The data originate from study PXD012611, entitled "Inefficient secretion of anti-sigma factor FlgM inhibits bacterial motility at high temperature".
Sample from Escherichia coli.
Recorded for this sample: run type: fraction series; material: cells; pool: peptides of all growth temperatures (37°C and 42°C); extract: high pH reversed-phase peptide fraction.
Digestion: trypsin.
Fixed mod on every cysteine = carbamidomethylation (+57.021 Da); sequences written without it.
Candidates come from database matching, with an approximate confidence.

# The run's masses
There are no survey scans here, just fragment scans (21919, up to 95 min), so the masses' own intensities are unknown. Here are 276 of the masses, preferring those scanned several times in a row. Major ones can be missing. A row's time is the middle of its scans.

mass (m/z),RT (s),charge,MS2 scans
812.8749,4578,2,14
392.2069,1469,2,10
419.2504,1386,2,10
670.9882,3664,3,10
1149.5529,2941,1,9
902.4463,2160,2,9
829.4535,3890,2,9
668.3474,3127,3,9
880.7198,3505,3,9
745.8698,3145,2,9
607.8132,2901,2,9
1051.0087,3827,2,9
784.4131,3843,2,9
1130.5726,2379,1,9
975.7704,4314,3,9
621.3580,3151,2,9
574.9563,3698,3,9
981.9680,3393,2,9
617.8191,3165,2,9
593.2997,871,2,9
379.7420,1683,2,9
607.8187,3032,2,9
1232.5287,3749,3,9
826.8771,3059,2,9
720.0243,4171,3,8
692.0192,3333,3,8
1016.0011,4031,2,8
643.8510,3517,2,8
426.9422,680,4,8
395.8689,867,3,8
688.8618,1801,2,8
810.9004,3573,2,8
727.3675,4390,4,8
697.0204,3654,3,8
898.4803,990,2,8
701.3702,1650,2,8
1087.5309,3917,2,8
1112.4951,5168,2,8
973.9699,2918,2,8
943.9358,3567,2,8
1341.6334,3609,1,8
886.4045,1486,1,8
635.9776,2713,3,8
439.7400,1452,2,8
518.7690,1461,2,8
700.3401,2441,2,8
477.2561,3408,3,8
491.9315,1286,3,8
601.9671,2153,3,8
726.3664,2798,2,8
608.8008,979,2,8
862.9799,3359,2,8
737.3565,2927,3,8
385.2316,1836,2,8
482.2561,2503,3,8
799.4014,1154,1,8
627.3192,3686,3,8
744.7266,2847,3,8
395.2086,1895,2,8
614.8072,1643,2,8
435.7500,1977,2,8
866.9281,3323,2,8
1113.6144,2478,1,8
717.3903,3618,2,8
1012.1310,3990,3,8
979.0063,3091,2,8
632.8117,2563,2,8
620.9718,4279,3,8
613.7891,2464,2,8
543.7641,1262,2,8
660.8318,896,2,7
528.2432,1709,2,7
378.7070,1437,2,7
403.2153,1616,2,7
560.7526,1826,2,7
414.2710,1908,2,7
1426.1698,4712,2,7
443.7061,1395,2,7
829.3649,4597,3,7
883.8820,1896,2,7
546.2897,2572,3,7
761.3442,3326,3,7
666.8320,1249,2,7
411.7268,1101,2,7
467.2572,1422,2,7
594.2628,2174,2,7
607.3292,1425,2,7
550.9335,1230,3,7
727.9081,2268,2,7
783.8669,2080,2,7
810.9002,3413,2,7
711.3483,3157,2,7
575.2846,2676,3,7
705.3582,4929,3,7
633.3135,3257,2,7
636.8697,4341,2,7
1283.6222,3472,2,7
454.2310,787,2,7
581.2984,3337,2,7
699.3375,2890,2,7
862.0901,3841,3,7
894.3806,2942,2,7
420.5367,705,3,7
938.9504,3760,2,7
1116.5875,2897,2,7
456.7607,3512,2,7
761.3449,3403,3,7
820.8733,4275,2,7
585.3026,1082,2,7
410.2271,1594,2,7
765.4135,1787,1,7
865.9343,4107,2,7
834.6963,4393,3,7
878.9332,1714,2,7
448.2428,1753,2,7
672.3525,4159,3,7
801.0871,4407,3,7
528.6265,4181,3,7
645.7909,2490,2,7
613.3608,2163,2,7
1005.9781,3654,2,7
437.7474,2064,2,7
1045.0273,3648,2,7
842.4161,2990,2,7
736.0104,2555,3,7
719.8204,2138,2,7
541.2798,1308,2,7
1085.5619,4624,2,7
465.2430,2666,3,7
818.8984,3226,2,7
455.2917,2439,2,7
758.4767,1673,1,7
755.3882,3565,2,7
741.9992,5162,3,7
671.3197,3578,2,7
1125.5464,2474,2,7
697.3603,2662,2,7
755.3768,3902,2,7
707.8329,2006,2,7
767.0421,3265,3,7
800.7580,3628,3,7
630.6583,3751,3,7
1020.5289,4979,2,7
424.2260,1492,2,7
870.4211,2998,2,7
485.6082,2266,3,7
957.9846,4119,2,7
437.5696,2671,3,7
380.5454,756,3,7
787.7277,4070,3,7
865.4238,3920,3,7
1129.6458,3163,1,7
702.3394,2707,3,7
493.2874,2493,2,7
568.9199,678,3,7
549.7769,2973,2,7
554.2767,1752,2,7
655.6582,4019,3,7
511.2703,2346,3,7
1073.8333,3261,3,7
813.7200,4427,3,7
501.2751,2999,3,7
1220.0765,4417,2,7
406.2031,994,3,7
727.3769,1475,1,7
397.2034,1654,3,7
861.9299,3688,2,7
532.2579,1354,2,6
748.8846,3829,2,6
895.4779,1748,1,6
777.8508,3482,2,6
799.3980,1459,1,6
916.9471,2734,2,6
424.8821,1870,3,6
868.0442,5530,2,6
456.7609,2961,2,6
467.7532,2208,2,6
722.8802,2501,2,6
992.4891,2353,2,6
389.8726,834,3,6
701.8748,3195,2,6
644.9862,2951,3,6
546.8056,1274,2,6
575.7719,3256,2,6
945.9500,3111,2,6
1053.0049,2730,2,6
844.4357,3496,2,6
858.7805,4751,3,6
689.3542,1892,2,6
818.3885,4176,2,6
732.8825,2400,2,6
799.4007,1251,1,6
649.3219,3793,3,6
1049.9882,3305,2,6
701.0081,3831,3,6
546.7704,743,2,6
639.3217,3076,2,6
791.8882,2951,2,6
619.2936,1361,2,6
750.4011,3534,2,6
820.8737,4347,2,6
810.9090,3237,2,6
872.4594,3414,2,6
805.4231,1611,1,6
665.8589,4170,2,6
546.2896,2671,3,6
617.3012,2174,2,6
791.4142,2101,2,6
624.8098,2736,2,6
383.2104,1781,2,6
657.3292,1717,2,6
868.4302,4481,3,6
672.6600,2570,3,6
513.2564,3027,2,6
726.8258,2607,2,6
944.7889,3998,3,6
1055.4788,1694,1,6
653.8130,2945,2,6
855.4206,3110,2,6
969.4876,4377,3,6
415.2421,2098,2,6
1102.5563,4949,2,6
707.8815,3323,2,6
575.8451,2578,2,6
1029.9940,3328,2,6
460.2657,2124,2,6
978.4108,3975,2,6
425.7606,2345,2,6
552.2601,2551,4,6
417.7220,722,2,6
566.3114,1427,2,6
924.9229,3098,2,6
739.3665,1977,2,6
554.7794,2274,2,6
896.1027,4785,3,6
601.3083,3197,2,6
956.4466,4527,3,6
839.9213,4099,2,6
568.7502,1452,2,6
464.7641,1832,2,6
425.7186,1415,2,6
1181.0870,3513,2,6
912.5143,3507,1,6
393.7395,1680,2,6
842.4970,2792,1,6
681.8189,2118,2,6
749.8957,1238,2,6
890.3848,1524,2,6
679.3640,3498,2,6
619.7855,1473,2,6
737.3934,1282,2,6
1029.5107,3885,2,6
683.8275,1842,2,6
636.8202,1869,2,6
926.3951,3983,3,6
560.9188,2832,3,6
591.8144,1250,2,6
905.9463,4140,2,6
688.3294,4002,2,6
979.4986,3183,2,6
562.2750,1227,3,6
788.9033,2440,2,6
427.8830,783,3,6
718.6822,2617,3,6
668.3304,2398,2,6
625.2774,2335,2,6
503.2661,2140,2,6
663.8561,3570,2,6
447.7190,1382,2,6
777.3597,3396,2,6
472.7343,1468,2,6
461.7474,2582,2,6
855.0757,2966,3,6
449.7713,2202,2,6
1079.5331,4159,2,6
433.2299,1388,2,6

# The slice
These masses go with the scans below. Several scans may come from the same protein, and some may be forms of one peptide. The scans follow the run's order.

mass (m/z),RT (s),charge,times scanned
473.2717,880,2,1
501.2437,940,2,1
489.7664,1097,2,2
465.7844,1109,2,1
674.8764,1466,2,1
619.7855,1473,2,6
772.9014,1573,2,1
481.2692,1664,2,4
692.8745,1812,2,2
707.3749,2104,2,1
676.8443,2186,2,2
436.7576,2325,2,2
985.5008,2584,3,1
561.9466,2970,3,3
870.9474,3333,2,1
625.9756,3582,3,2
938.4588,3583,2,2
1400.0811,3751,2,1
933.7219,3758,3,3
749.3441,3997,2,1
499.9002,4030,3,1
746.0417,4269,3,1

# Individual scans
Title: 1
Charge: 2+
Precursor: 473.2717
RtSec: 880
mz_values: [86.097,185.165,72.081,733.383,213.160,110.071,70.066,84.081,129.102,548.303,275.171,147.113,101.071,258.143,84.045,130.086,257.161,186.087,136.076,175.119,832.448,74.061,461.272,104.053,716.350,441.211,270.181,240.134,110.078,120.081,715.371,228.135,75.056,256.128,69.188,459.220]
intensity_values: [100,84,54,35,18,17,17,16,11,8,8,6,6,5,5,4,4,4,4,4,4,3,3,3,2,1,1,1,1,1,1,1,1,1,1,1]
Peptide matches:
- LVGQSSVQK | very high
Interpreted peaks: y1 = 147.11, y2 = 275.17, y4 = 461.27, y5 = 548.30, y7 = 733.38, y8 = 832.45, b2 = 213.16, b3 = 270.18, y1-18 = 129.10, y1-17 = 130.09, y2-18 = 257.16, y2-17 = 258.14, y7-18 = 715.37, y7-17 = 716.35, a2 = 185.17, internal-GQ = 186.09, internal-VQ = 228.14, immonium V = 72.08, immonium Q-17 = 84.05, immonium K-17 = 84.08, immonium L/I = 86.10, immonium Q = 101.07

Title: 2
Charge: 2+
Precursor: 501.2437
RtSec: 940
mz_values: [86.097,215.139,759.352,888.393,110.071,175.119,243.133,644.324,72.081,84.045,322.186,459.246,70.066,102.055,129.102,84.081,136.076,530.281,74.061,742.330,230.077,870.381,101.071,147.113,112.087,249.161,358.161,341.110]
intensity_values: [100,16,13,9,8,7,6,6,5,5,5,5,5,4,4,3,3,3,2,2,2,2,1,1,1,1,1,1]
Peptide matches:
- IEDNAHFR | very high
Interpreted peaks: y1 = 175.12, y2 = 322.19, y3 = 459.25, y4 = 530.28, y5 = 644.32, y6 = 759.35, y7 = 888.39, b2 = 243.13, b3 = 358.16, y6-17 = 742.33, y7-18 = 870.38, a2 = 215.14, internal-DN = 230.08, immonium E-18 = 84.05, immonium L/I = 86.10, immonium E = 102.06, immonium H = 110.07, immonium R-17 = 112.09

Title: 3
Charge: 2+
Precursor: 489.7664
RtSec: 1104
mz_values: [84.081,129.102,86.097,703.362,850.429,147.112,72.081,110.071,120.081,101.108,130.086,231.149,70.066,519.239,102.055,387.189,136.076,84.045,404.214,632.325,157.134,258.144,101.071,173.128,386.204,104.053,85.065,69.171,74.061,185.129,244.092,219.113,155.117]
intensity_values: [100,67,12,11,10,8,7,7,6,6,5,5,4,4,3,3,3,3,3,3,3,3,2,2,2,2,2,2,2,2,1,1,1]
Peptide matches:
- KFAIDQEK | very high
Interpreted peaks: y1 = 147.11, y3 = 404.21, y4 = 519.24, y5 = 632.33, y6 = 703.36, y7 = 850.43, y1-18 = 129.10, y1-17 = 130.09, y2-18 = 258.14, y3-18 = 386.20, y3-17 = 387.19, a1 = 101.11, immonium E-18 = 84.05, immonium K-17 = 84.08, immonium L/I = 86.10, immonium Q = 101.07, immonium E = 102.06, immonium F = 120.08

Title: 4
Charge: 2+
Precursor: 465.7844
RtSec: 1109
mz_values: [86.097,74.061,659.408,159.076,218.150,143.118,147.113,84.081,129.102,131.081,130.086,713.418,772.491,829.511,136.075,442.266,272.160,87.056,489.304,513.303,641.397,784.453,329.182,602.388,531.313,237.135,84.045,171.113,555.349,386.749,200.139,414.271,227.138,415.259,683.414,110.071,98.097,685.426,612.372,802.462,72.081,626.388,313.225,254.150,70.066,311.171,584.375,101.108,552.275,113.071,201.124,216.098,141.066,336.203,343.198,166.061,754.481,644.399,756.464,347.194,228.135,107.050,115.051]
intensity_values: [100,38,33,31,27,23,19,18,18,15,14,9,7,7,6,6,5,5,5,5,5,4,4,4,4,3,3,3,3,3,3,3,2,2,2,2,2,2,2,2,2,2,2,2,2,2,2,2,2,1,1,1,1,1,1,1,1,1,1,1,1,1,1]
Peptide matches:
- LSQLLTAGK | low
- LQSLLTAGK | very low
Two adjacent residues could be the other way round.
Interpreted peaks (best match): y1 = 147.11, y5 = 489.30, y6 = 602.39, b2 = 201.12, b3 = 329.18, b4 = 442.27, b5 = 555.35, b8 = 784.45, y1-18 = 129.10, y1-17 = 130.09, y6-18 = 584.38, y7-17 = 713.42, b3-18 = 311.17, a4 = 414.27, a8 = 756.46, internal-LTAG = 343.20, immonium T = 74.06, immonium Q-17 = 84.05, immonium K-17 = 84.08, immonium L/I = 86.10, immonium K = 101.11

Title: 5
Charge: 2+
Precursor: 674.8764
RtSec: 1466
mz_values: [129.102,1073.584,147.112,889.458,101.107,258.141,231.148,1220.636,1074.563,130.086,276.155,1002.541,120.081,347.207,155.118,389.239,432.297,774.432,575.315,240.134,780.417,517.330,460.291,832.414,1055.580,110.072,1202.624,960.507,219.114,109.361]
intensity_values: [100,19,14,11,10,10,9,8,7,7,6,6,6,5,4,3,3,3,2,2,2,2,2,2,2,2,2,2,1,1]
Relative to scan 3, this peptide measures about 370.22 Da heavier. The peaks in common include scan 3's y1. Shifted by that mass: that scan's y3 to 774.43 (y6 here), y4 to 889.46 (y7 here), y5 to 1002.54 (y8 here), y7 to 1220.64 (y10 here).
Peptide matches:
- KFAIDQEKLEK | very high
Interpreted peaks: y1 = 147.11, y2 = 276.16, y3 = 389.24, y4 = 517.33, y6 = 774.43, y7 = 889.46, y8 = 1002.54, y10 = 1220.64, b3 = 347.21, b4 = 460.29, b5 = 575.32, b7 = 832.41, b8 = 960.51, b9 = 1073.58, b10 = 1202.62, y1-18 = 129.10, y1-17 = 130.09, y2-18 = 258.14, b9-18 = 1055.58, a1 = 101.11, a4 = 432.30, internal-FA = 219.11, immonium F = 120.08

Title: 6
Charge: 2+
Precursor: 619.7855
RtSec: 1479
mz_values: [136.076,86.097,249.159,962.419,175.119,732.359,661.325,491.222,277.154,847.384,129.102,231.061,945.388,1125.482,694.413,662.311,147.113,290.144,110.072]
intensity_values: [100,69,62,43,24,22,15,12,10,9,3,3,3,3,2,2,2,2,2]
Peptide matches:
- LYN(+0.98)DAGISNDR | low
Interpreted peaks: y1 = 175.12, y2 = 290.14, y4 = 491.22, y6 = 661.33, y7 = 732.36, y8 = 847.38, y9 = 962.42, y10 = 1125.48, b2 = 277.15, y9-17 = 945.39, a2 = 249.16, internal-N(+0.98)D = 231.06, immonium L/I = 86.10, immonium Y = 136.08

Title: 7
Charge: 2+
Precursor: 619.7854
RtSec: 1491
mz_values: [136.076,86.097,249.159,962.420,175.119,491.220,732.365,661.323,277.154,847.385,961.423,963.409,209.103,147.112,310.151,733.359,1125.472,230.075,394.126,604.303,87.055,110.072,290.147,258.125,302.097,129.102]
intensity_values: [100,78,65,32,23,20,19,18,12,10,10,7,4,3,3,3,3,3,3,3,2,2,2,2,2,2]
Peptide matches: no confident match

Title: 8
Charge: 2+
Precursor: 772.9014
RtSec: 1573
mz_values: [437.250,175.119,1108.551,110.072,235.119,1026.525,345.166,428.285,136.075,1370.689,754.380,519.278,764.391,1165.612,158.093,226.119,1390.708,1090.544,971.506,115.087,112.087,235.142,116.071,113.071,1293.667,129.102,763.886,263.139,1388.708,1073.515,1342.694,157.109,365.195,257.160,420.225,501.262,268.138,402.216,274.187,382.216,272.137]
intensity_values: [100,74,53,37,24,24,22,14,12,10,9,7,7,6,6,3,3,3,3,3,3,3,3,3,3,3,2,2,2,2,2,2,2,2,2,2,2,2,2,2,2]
Peptide matches:
- HPQRPYTLDYVR | high
Interpreted peaks: y1 = 175.12, y2 = 274.19, y3 = 437.25, y8 = 1026.53, b2 = 235.12, b4 = 519.28, b9 = 1108.55, b11 = 1370.69, y1-18 = 157.11, y1-17 = 158.09, y2-17 = 257.16, y3-17 = 420.23, y10-17 = 1293.67, y11-17 = 1390.71, b3-18 = 345.17, b9-18 = 1090.54, a11 = 1342.69, prec-17^2 = 764.39, internal-PQ = 226.12, internal-YV-28 = 235.14, internal-YV = 263.14, internal-PQR = 382.22, immonium H = 110.07, immonium R-17 = 112.09, immonium Y = 136.08

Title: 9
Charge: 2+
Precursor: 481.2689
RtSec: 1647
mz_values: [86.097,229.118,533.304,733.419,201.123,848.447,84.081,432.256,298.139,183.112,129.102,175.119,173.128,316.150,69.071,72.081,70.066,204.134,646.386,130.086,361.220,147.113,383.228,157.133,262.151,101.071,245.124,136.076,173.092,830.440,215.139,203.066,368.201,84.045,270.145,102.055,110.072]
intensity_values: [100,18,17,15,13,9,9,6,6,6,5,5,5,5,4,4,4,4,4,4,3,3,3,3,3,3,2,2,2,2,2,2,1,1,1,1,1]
Peptide matches:
- IDSLTAVSR | very high
Interpreted peaks: y1 = 175.12, y2 = 262.15, y3 = 361.22, y4 = 432.26, y5 = 533.30, y6 = 646.39, y7 = 733.42, y8 = 848.45, b2 = 229.12, b3 = 316.15, y2-17 = 245.12, y8-18 = 830.44, b3-18 = 298.14, a2 = 201.12, internal-TA = 173.09, internal-DS = 203.07, internal-LT = 215.14, immonium V = 72.08, immonium L/I = 86.10

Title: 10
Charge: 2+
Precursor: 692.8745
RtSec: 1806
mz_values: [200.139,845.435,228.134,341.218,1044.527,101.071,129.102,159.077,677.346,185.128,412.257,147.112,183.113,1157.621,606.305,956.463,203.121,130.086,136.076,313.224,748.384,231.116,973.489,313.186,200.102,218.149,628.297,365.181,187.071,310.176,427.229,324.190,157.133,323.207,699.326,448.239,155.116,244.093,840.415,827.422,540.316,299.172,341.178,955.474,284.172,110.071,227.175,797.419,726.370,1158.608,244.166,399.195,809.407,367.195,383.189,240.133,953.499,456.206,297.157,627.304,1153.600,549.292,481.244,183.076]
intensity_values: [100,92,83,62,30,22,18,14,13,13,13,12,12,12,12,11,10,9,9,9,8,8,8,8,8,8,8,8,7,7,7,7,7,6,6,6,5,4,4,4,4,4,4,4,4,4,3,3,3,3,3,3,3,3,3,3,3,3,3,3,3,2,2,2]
Peptide matches:
- NLLAQPAAGTTEAK | very high
Interpreted peaks: y1 = 147.11, y2 = 218.15, y4 = 448.24, y5 = 549.29, y6 = 606.31, y7 = 677.35, y8 = 748.38, y9 = 845.44, y10 = 973.49, y11 = 1044.53, y12 = 1157.62, b2 = 228.13, b3 = 341.22, b4 = 412.26, b5 = 540.32, y1-18 = 129.10, y1-17 = 130.09, y9-18 = 827.42, y10-18 = 955.47, y10-17 = 956.46, b3-18 = 323.21, b3-17 = 324.19, a2 = 200.14, a3 = 313.22, internal-LA-28 = 157.13, internal-GT = 159.08, internal-LA = 185.13, internal-AQ = 200.10, internal-LL = 227.18, internal-PAA = 240.13, internal-AQP = 297.16, internal-LAQ = 313.19, immonium Q = 101.07

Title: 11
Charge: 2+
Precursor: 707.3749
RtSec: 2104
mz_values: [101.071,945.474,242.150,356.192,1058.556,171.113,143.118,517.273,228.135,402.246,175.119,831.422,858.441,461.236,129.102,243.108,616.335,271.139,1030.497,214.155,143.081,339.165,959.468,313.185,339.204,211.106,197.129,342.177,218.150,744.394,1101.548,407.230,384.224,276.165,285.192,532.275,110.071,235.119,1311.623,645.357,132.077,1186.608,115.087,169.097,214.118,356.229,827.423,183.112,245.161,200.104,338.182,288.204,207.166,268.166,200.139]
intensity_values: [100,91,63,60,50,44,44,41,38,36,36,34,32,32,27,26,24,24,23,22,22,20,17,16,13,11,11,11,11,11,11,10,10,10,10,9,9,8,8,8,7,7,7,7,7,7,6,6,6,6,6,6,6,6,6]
Peptide matches:
- LNQLSNQVDNLR | very high
Interpreted peaks: y1 = 175.12, y2 = 288.20, y3 = 402.25, y4 = 517.27, y5 = 616.34, y6 = 744.39, y7 = 858.44, y8 = 945.47, y9 = 1058.56, y10 = 1186.61, b2 = 228.14, b3 = 356.19, b2-17 = 211.11, b3-18 = 338.18, b3-17 = 339.17, a2 = 200.14, internal-QL-28 = 214.16, internal-QL = 242.15, internal-NQ = 243.11, internal-NQV = 342.18, immonium Q = 101.07

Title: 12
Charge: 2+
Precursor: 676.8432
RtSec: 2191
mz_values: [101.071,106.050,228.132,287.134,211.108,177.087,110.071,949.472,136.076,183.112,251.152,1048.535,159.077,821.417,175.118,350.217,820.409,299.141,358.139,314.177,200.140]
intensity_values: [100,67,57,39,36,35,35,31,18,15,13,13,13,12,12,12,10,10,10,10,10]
Peptide matches:
- LNNEVLHEVQAS | high
Interpreted peaks: y1 = 106.05, y2 = 177.09, b2 = 228.13, b8 = 949.47, b9 = 1048.54, y2-18 = 159.08, y3-18 = 287.13, b2-17 = 211.11, a2 = 200.14, a3 = 314.18, internal-LH = 251.15, internal-VLH = 350.22, immonium Q = 101.07, immonium H = 110.07

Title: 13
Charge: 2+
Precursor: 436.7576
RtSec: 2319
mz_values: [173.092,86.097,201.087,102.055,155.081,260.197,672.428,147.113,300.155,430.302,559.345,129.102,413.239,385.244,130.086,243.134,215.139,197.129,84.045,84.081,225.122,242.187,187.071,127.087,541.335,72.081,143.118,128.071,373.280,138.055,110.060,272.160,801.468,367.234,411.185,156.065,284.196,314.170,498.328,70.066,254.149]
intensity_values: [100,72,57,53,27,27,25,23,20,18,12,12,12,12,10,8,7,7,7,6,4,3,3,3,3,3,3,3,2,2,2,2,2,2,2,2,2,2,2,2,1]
Peptide matches:
- AELEGIIK | very high
Interpreted peaks: y1 = 147.11, y2 = 260.20, y3 = 373.28, y4 = 430.30, y5 = 559.35, y6 = 672.43, y7 = 801.47, b2 = 201.09, b3 = 314.17, y1-18 = 129.10, y1-17 = 130.09, y2-18 = 242.19, y5-18 = 541.34, a2 = 173.09, internal-EG = 187.07, internal-EL-28 = 215.14, internal-EL-18 = 225.12, internal-EL = 243.13, internal-GII = 284.20, internal-LEG = 300.16, internal-LEGI = 413.24, immonium E-18 = 84.05, immonium K-17 = 84.08, immonium L/I = 86.10, immonium E = 102.06

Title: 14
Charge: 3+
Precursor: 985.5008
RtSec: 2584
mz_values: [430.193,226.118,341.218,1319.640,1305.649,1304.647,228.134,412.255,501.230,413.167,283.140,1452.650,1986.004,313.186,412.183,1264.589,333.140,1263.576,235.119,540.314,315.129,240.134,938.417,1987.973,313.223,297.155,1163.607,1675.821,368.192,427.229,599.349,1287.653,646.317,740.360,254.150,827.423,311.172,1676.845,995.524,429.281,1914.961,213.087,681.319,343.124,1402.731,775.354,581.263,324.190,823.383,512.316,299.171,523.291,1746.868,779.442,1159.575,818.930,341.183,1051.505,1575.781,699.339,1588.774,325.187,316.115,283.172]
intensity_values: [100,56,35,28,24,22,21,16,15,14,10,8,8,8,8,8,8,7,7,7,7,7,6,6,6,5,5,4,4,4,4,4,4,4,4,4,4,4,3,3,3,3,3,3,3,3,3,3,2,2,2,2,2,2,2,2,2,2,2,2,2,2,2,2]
Relative to scan 10, this peptide measures about 1569.75 Da heavier. Shared peaks include that scan's b2, b3, b4 and b5.
Peptide matches:
- NLLAQPAAGTTEAKPAPAPQADTPAAAPQGE | high
Interpreted peaks: y3 = 333.14, y4 = 430.19, y5 = 501.23, y8 = 740.36, y25^2 = 1159.58, b2 = 228.13, b3 = 341.22, b4 = 412.26, b5 = 540.31, b8 = 779.44, y3-18 = 315.13, y3-17 = 316.12, y4-18 = 412.18, y4-17 = 413.17, y10-18 = 938.42, y22-17^2 = 1051.51, b3-17 = 324.19, b5-17 = 523.29, a3 = 313.22, a5 = 512.32, internal-QP = 226.12, internal-PAA = 240.13, internal-PQG = 283.14, internal-AQP = 297.16, internal-PAAA = 311.17, internal-LAQ = 313.19, internal-TPAA = 341.18, internal-AQPA = 368.19

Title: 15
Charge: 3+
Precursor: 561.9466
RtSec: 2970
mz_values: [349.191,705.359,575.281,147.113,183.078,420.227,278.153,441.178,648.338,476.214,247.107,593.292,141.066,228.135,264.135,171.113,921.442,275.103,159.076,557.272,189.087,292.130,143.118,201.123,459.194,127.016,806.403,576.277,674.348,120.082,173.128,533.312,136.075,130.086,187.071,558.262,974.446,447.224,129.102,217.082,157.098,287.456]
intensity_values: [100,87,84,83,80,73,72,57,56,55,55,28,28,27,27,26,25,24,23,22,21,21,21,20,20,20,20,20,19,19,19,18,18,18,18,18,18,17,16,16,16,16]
Peptide matches:
- QYTTVVADTGDIAAMK | very high
Interpreted peaks: y1 = 147.11, y2 = 278.15, y3 = 349.19, y4 = 420.23, y5 = 533.31, y6 = 648.34, y7 = 705.36, y8 = 806.40, y9 = 921.44, b2 = 292.13, b5 = 593.29, y1-18 = 129.10, y1-17 = 130.09, b2-17 = 275.10, b4-18 = 476.21, b5-18 = 575.28, b6-18 = 674.35, a2 = 264.14, internal-TG-18 = 141.07, internal-VA-28 = 143.12, internal-TG = 159.08, internal-VA = 171.11, internal-TV-28 = 173.13, internal-AD = 187.07, internal-DT-28 = 189.09, internal-TV = 201.12, internal-DT = 217.08, immonium Y = 136.08

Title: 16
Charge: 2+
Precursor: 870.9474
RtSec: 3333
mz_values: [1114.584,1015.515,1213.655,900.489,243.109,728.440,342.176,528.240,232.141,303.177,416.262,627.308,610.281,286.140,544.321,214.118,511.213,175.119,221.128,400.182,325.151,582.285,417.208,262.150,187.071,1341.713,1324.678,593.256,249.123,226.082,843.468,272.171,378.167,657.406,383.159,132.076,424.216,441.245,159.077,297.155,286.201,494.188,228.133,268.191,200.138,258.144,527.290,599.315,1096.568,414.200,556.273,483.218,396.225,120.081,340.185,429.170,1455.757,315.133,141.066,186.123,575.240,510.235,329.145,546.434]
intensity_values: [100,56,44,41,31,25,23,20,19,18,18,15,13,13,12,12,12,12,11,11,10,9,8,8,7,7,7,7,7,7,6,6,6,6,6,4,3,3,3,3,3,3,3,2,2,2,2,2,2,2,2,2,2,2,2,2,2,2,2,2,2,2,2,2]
Peptide matches:
- ADVNQVVDGDALQLAGR | very high
Interpreted peaks: y1 = 175.12, y2 = 232.14, y3 = 303.18, y4 = 416.26, y5 = 544.32, y6 = 657.41, y7 = 728.44, y8 = 843.47, y9 = 900.49, y10 = 1015.52, y11 = 1114.58, y12 = 1213.66, y13 = 1341.71, y14 = 1455.76, b2 = 187.07, b3 = 286.14, b4 = 400.18, b5 = 528.24, b6 = 627.31, y5-17 = 527.29, y11-18 = 1096.57, y13-17 = 1324.68, b4-17 = 383.16, b5-18 = 510.24, b5-17 = 511.21, b6-17 = 610.28, a2 = 159.08, a3 = 258.14, a6 = 599.32, internal-VN-28 = 186.12, internal-QV-28 = 200.14, internal-VN = 214.12, internal-QV = 228.13, internal-NQ = 243.11, internal-DVN = 329.15, internal-VNQ = 342.18, internal-VNQV = 441.25

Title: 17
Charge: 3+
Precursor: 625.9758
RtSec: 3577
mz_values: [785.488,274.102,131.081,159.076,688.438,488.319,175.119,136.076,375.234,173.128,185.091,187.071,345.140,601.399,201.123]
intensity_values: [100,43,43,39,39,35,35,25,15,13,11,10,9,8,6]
Peptide matches:
- SADASLADMNDPSLITVR | very high
Interpreted peaks: y1 = 175.12, y3 = 375.23, y4 = 488.32, y5 = 601.40, y6 = 688.44, y7 = 785.49, b2 = 159.08, b3 = 274.10, b4 = 345.14, a2 = 131.08, internal-SL-28 = 173.13, internal-PS = 185.09, internal-AD = 187.07, internal-SL = 201.12

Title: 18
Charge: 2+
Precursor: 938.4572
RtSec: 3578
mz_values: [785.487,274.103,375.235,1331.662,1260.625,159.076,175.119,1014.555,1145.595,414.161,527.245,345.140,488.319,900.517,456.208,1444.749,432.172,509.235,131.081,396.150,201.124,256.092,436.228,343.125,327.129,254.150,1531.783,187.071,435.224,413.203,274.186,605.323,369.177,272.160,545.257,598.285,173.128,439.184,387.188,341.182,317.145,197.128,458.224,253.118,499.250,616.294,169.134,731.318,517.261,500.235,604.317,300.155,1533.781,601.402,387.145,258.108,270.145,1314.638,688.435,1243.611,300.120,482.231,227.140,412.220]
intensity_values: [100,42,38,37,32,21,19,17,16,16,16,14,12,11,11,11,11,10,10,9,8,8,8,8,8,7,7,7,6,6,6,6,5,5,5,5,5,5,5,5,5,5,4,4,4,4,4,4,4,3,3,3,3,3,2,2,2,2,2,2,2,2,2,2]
The same neutral mass as scan 17, in a different charge state and at about the same time. The peaks in common include that scan's b3, b4, y1, y3, y4, y5, y6 and y7.
Peptide matches:
- SADASLADMNDPSLITVR | very high
Interpreted peaks: y1 = 175.12, y2 = 274.19, y3 = 375.24, y4 = 488.32, y5 = 601.40, y6 = 688.44, y7 = 785.49, y8 = 900.52, y9 = 1014.56, y10 = 1145.60, y11 = 1260.63, y12 = 1331.66, y13 = 1444.75, y14 = 1531.78, b2 = 159.08, b3 = 274.10, b4 = 345.14, b5 = 432.17, b6 = 545.26, b7 = 616.29, b8 = 731.32, y12-17 = 1314.64, b3-18 = 256.09, b4-18 = 327.13, b5-18 = 414.16, b6-18 = 527.25, b7-18 = 598.29, a2 = 131.08, a4 = 317.15, a6 = 517.26, internal-SL-28 = 173.13, internal-AD = 187.07, internal-SL = 201.12, internal-ASL-18 = 254.15, internal-ADA = 258.11, internal-ASL = 272.16, internal-DPS = 300.12, internal-LAD = 300.16, internal-DASL = 387.19, internal-DPSL = 413.20

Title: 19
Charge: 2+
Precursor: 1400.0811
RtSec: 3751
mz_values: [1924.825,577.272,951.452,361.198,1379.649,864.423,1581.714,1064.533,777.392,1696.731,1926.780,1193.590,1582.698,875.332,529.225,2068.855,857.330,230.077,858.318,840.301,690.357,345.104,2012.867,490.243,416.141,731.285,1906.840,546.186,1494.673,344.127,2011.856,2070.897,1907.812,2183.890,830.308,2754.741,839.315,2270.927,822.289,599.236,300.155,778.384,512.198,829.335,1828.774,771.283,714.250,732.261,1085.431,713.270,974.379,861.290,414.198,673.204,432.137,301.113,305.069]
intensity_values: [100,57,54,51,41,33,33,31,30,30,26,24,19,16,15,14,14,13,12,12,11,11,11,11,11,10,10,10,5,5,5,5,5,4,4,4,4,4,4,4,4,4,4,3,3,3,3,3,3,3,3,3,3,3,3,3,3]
Peptide matches:
- LADNDSDGSPMDSDGEELSSSISEWR | very high
Interpreted peaks: y2 = 361.20, y3 = 490.24, y4 = 577.27, y5 = 690.36, y6 = 777.39, y7 = 864.42, y8 = 951.45, y9 = 1064.53, y10 = 1193.59, y12 = 1379.65, y13 = 1494.67, y14 = 1581.71, y15 = 1696.73, y17 = 1924.83, y18 = 2011.86, y19 = 2068.86, y20 = 2183.89, y21 = 2270.93, b3 = 300.16, b4 = 414.20, b5 = 529.23, b7 = 731.29, b9 = 875.33, y17-18 = 1906.84, y17-17 = 1907.81, b5-17 = 512.20, b6-17 = 599.24, b7-18 = 713.27, b7-17 = 714.25, b8-17 = 771.28, b9-18 = 857.33, b9-17 = 858.32, b11-18 = 1085.43, internal-DN = 230.08, internal-ADN = 301.11, internal-PMD = 344.13, internal-DND = 345.10, internal-ADND = 416.14, internal-DNDS = 432.14, internal-PMDSD = 546.19, y18 13C = 2012.87

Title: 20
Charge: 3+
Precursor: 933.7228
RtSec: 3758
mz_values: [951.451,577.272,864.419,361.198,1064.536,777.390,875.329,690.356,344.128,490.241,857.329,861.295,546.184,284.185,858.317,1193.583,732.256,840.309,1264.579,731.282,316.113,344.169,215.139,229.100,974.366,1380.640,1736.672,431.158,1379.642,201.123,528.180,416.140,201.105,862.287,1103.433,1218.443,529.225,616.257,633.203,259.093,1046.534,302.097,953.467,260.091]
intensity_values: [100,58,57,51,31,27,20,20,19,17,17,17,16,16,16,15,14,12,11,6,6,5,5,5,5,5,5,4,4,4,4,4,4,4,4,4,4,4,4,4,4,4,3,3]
Same neutral mass as scan 19, in a different charge state and at about the same time. Recurring here: that scan's y4, y5, y6, y7, y8, y9, y10 and y12.
Peptide matches:
- LADNDSDGSPMDSDGEELSSSISEWR | very high
Interpreted peaks: y2 = 361.20, y3 = 490.24, y4 = 577.27, y5 = 690.36, y6 = 777.39, y7 = 864.42, y8 = 951.45, y9 = 1064.54, y10 = 1193.58, y12 = 1379.64, b5 = 529.23, b6 = 616.26, b7 = 731.28, b9 = 875.33, b11 = 1103.43, y2-17 = 344.17, y9-18 = 1046.53, b9-18 = 857.33, b9-17 = 858.32, internal-PM-28 = 201.11, internal-LS = 201.12, internal-PM = 229.10, internal-EE = 259.09, internal-DGE = 302.10, internal-GEE = 316.11, internal-PMD = 344.13, internal-ADND = 416.14, internal-SPMD = 431.16, internal-PMDSD = 546.18, y12 13C = 1380.64

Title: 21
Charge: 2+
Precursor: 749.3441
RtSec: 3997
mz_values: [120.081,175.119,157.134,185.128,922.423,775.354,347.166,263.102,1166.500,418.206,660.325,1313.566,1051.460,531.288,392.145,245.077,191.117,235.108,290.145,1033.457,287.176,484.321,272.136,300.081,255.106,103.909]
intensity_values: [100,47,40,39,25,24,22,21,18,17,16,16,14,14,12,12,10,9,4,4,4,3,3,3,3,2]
Peptide matches:
- LAFDEFDELAGDR | very high
Interpreted peaks: y1 = 175.12, y2 = 290.15, y3 = 347.17, y4 = 418.21, y5 = 531.29, y6 = 660.33, y7 = 775.35, y8 = 922.42, y9 = 1051.46, y10 = 1166.50, y11 = 1313.57, b2 = 185.13, y2-18 = 272.14, y9-18 = 1033.46, a2 = 157.13, internal-FD-28 = 235.11, internal-DE = 245.08, internal-FD = 263.10, internal-FDE = 392.15, immonium F = 120.08

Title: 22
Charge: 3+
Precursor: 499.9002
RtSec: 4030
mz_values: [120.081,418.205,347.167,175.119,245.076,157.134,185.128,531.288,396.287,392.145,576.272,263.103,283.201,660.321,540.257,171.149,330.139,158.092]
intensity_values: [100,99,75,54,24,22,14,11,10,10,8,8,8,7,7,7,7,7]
Same neutral mass as scan 21, in a different charge state. Recurring here: scan 21's b2, y1, y3, y4, y5 and y6.
Peptide matches:
- LAFDEFDELAGDR | very high
Interpreted peaks: y1 = 175.12, y3 = 347.17, y4 = 418.21, y5 = 531.29, y6 = 660.32, b2 = 185.13, b5 = 576.27, y1-17 = 158.09, y3-17 = 330.14, a2 = 157.13, internal-DE = 245.08, internal-FD = 263.10, internal-FDE = 392.15, immonium F = 120.08

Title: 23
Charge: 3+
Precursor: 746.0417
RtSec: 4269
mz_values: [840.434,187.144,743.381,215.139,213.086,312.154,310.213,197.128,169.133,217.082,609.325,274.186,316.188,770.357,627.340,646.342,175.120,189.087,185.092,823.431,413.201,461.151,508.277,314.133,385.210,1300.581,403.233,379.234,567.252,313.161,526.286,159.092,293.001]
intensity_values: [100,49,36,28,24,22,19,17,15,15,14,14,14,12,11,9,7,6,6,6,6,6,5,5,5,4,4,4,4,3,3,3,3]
Peptide matches:
- TLTPDVPVLSEEDPPGWEVR | very high
Interpreted peaks: y1 = 175.12, y2 = 274.19, y3 = 403.23, y5 = 646.34, y6 = 743.38, y7 = 840.43, y11 = 1300.58, b2 = 215.14, b3 = 316.19, b6 = 627.34, b2-18 = 197.13, b6-18 = 609.33, a2 = 187.14, internal-PD-28 = 185.09, internal-SE-28 = 189.09, internal-PD = 213.09, internal-SE = 217.08, internal-PVL = 310.21, internal-PDV = 312.15, internal-TPD = 314.13, internal-TPDV = 413.20, internal-SEED = 461.15, internal-PDVPV = 508.28, internal-PVLSE = 526.29, immonium W = 159.09

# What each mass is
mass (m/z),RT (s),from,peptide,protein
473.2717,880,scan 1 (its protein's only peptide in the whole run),LVGQSSVQK,fliT (rests on one peptide)
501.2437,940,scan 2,IEDNAHFR,yjcH
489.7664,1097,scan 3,KFAIDQEK,talB
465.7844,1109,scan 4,LSQLLTAGK (only a guess),-
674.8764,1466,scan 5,KFAIDQEKLEK,talB
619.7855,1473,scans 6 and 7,LYN(+0.98)DAGISNDR (only a guess),"talB, if the peptide is right"
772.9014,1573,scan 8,HPQRPYTLDYVR,accA
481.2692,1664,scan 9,IDSLTAVSR,accA
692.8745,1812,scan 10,NLLAQPAAGTTEAK,hemX
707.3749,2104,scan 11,LNQLSNQVDNLR,hemX
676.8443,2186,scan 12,LNNEVLHEVQAS,yjcH
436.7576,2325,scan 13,AELEGIIK,hemX
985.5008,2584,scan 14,NLLAQPAAGTTEAKPAPAPQADTPAAAPQGE,hemX
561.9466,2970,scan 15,QYTTVVADTGDIAAMK,talB
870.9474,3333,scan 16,ADVNQVVDGDALQLAGR,truD
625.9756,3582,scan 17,SADASLADMNDPSLITVR,hemX
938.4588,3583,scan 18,SADASLADMNDPSLITVR,hemX
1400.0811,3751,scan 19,LADNDSDGSPMDSDGEELSSSISEWR,hemX
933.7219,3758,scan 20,LADNDSDGSPMDSDGEELSSSISEWR,hemX
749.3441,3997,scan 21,LAFDEFDELAGDR,accA
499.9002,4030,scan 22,LAFDEFDELAGDR,accA
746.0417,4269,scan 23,TLTPDVPVLSEEDPPGWEVR,cysQ

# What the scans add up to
- Scans 2 and 12: 2 peptides of Inner membrane protein YjcH (yjcH, P0AF54). These scans cover residues 9-16 and 93-104 of its 104 residues.
- Scans 3, 5 and 15: 3 peptides of Transaldolase B (talB, P0A871). These scans cover residues 10-25 and 301-311 of its 317 residues. Scan 6 may belong here too.
- Scans 8, 9, 21 and 22: 3 peptides of Acetyl-coenzyme A carboxylase carboxyl transferase subunit alpha (accA, P0ABD6). These scans cover residues 19-27 and 69-93 of its 319 residues.
- Scans 10, 11, 13, 14, 17, 18, 19 and 20: 6 peptides of Protein HemX (hemX, P09127). These scans cover residues 88-95, 164-181, 206-243 and 363-393 of its 393 residues.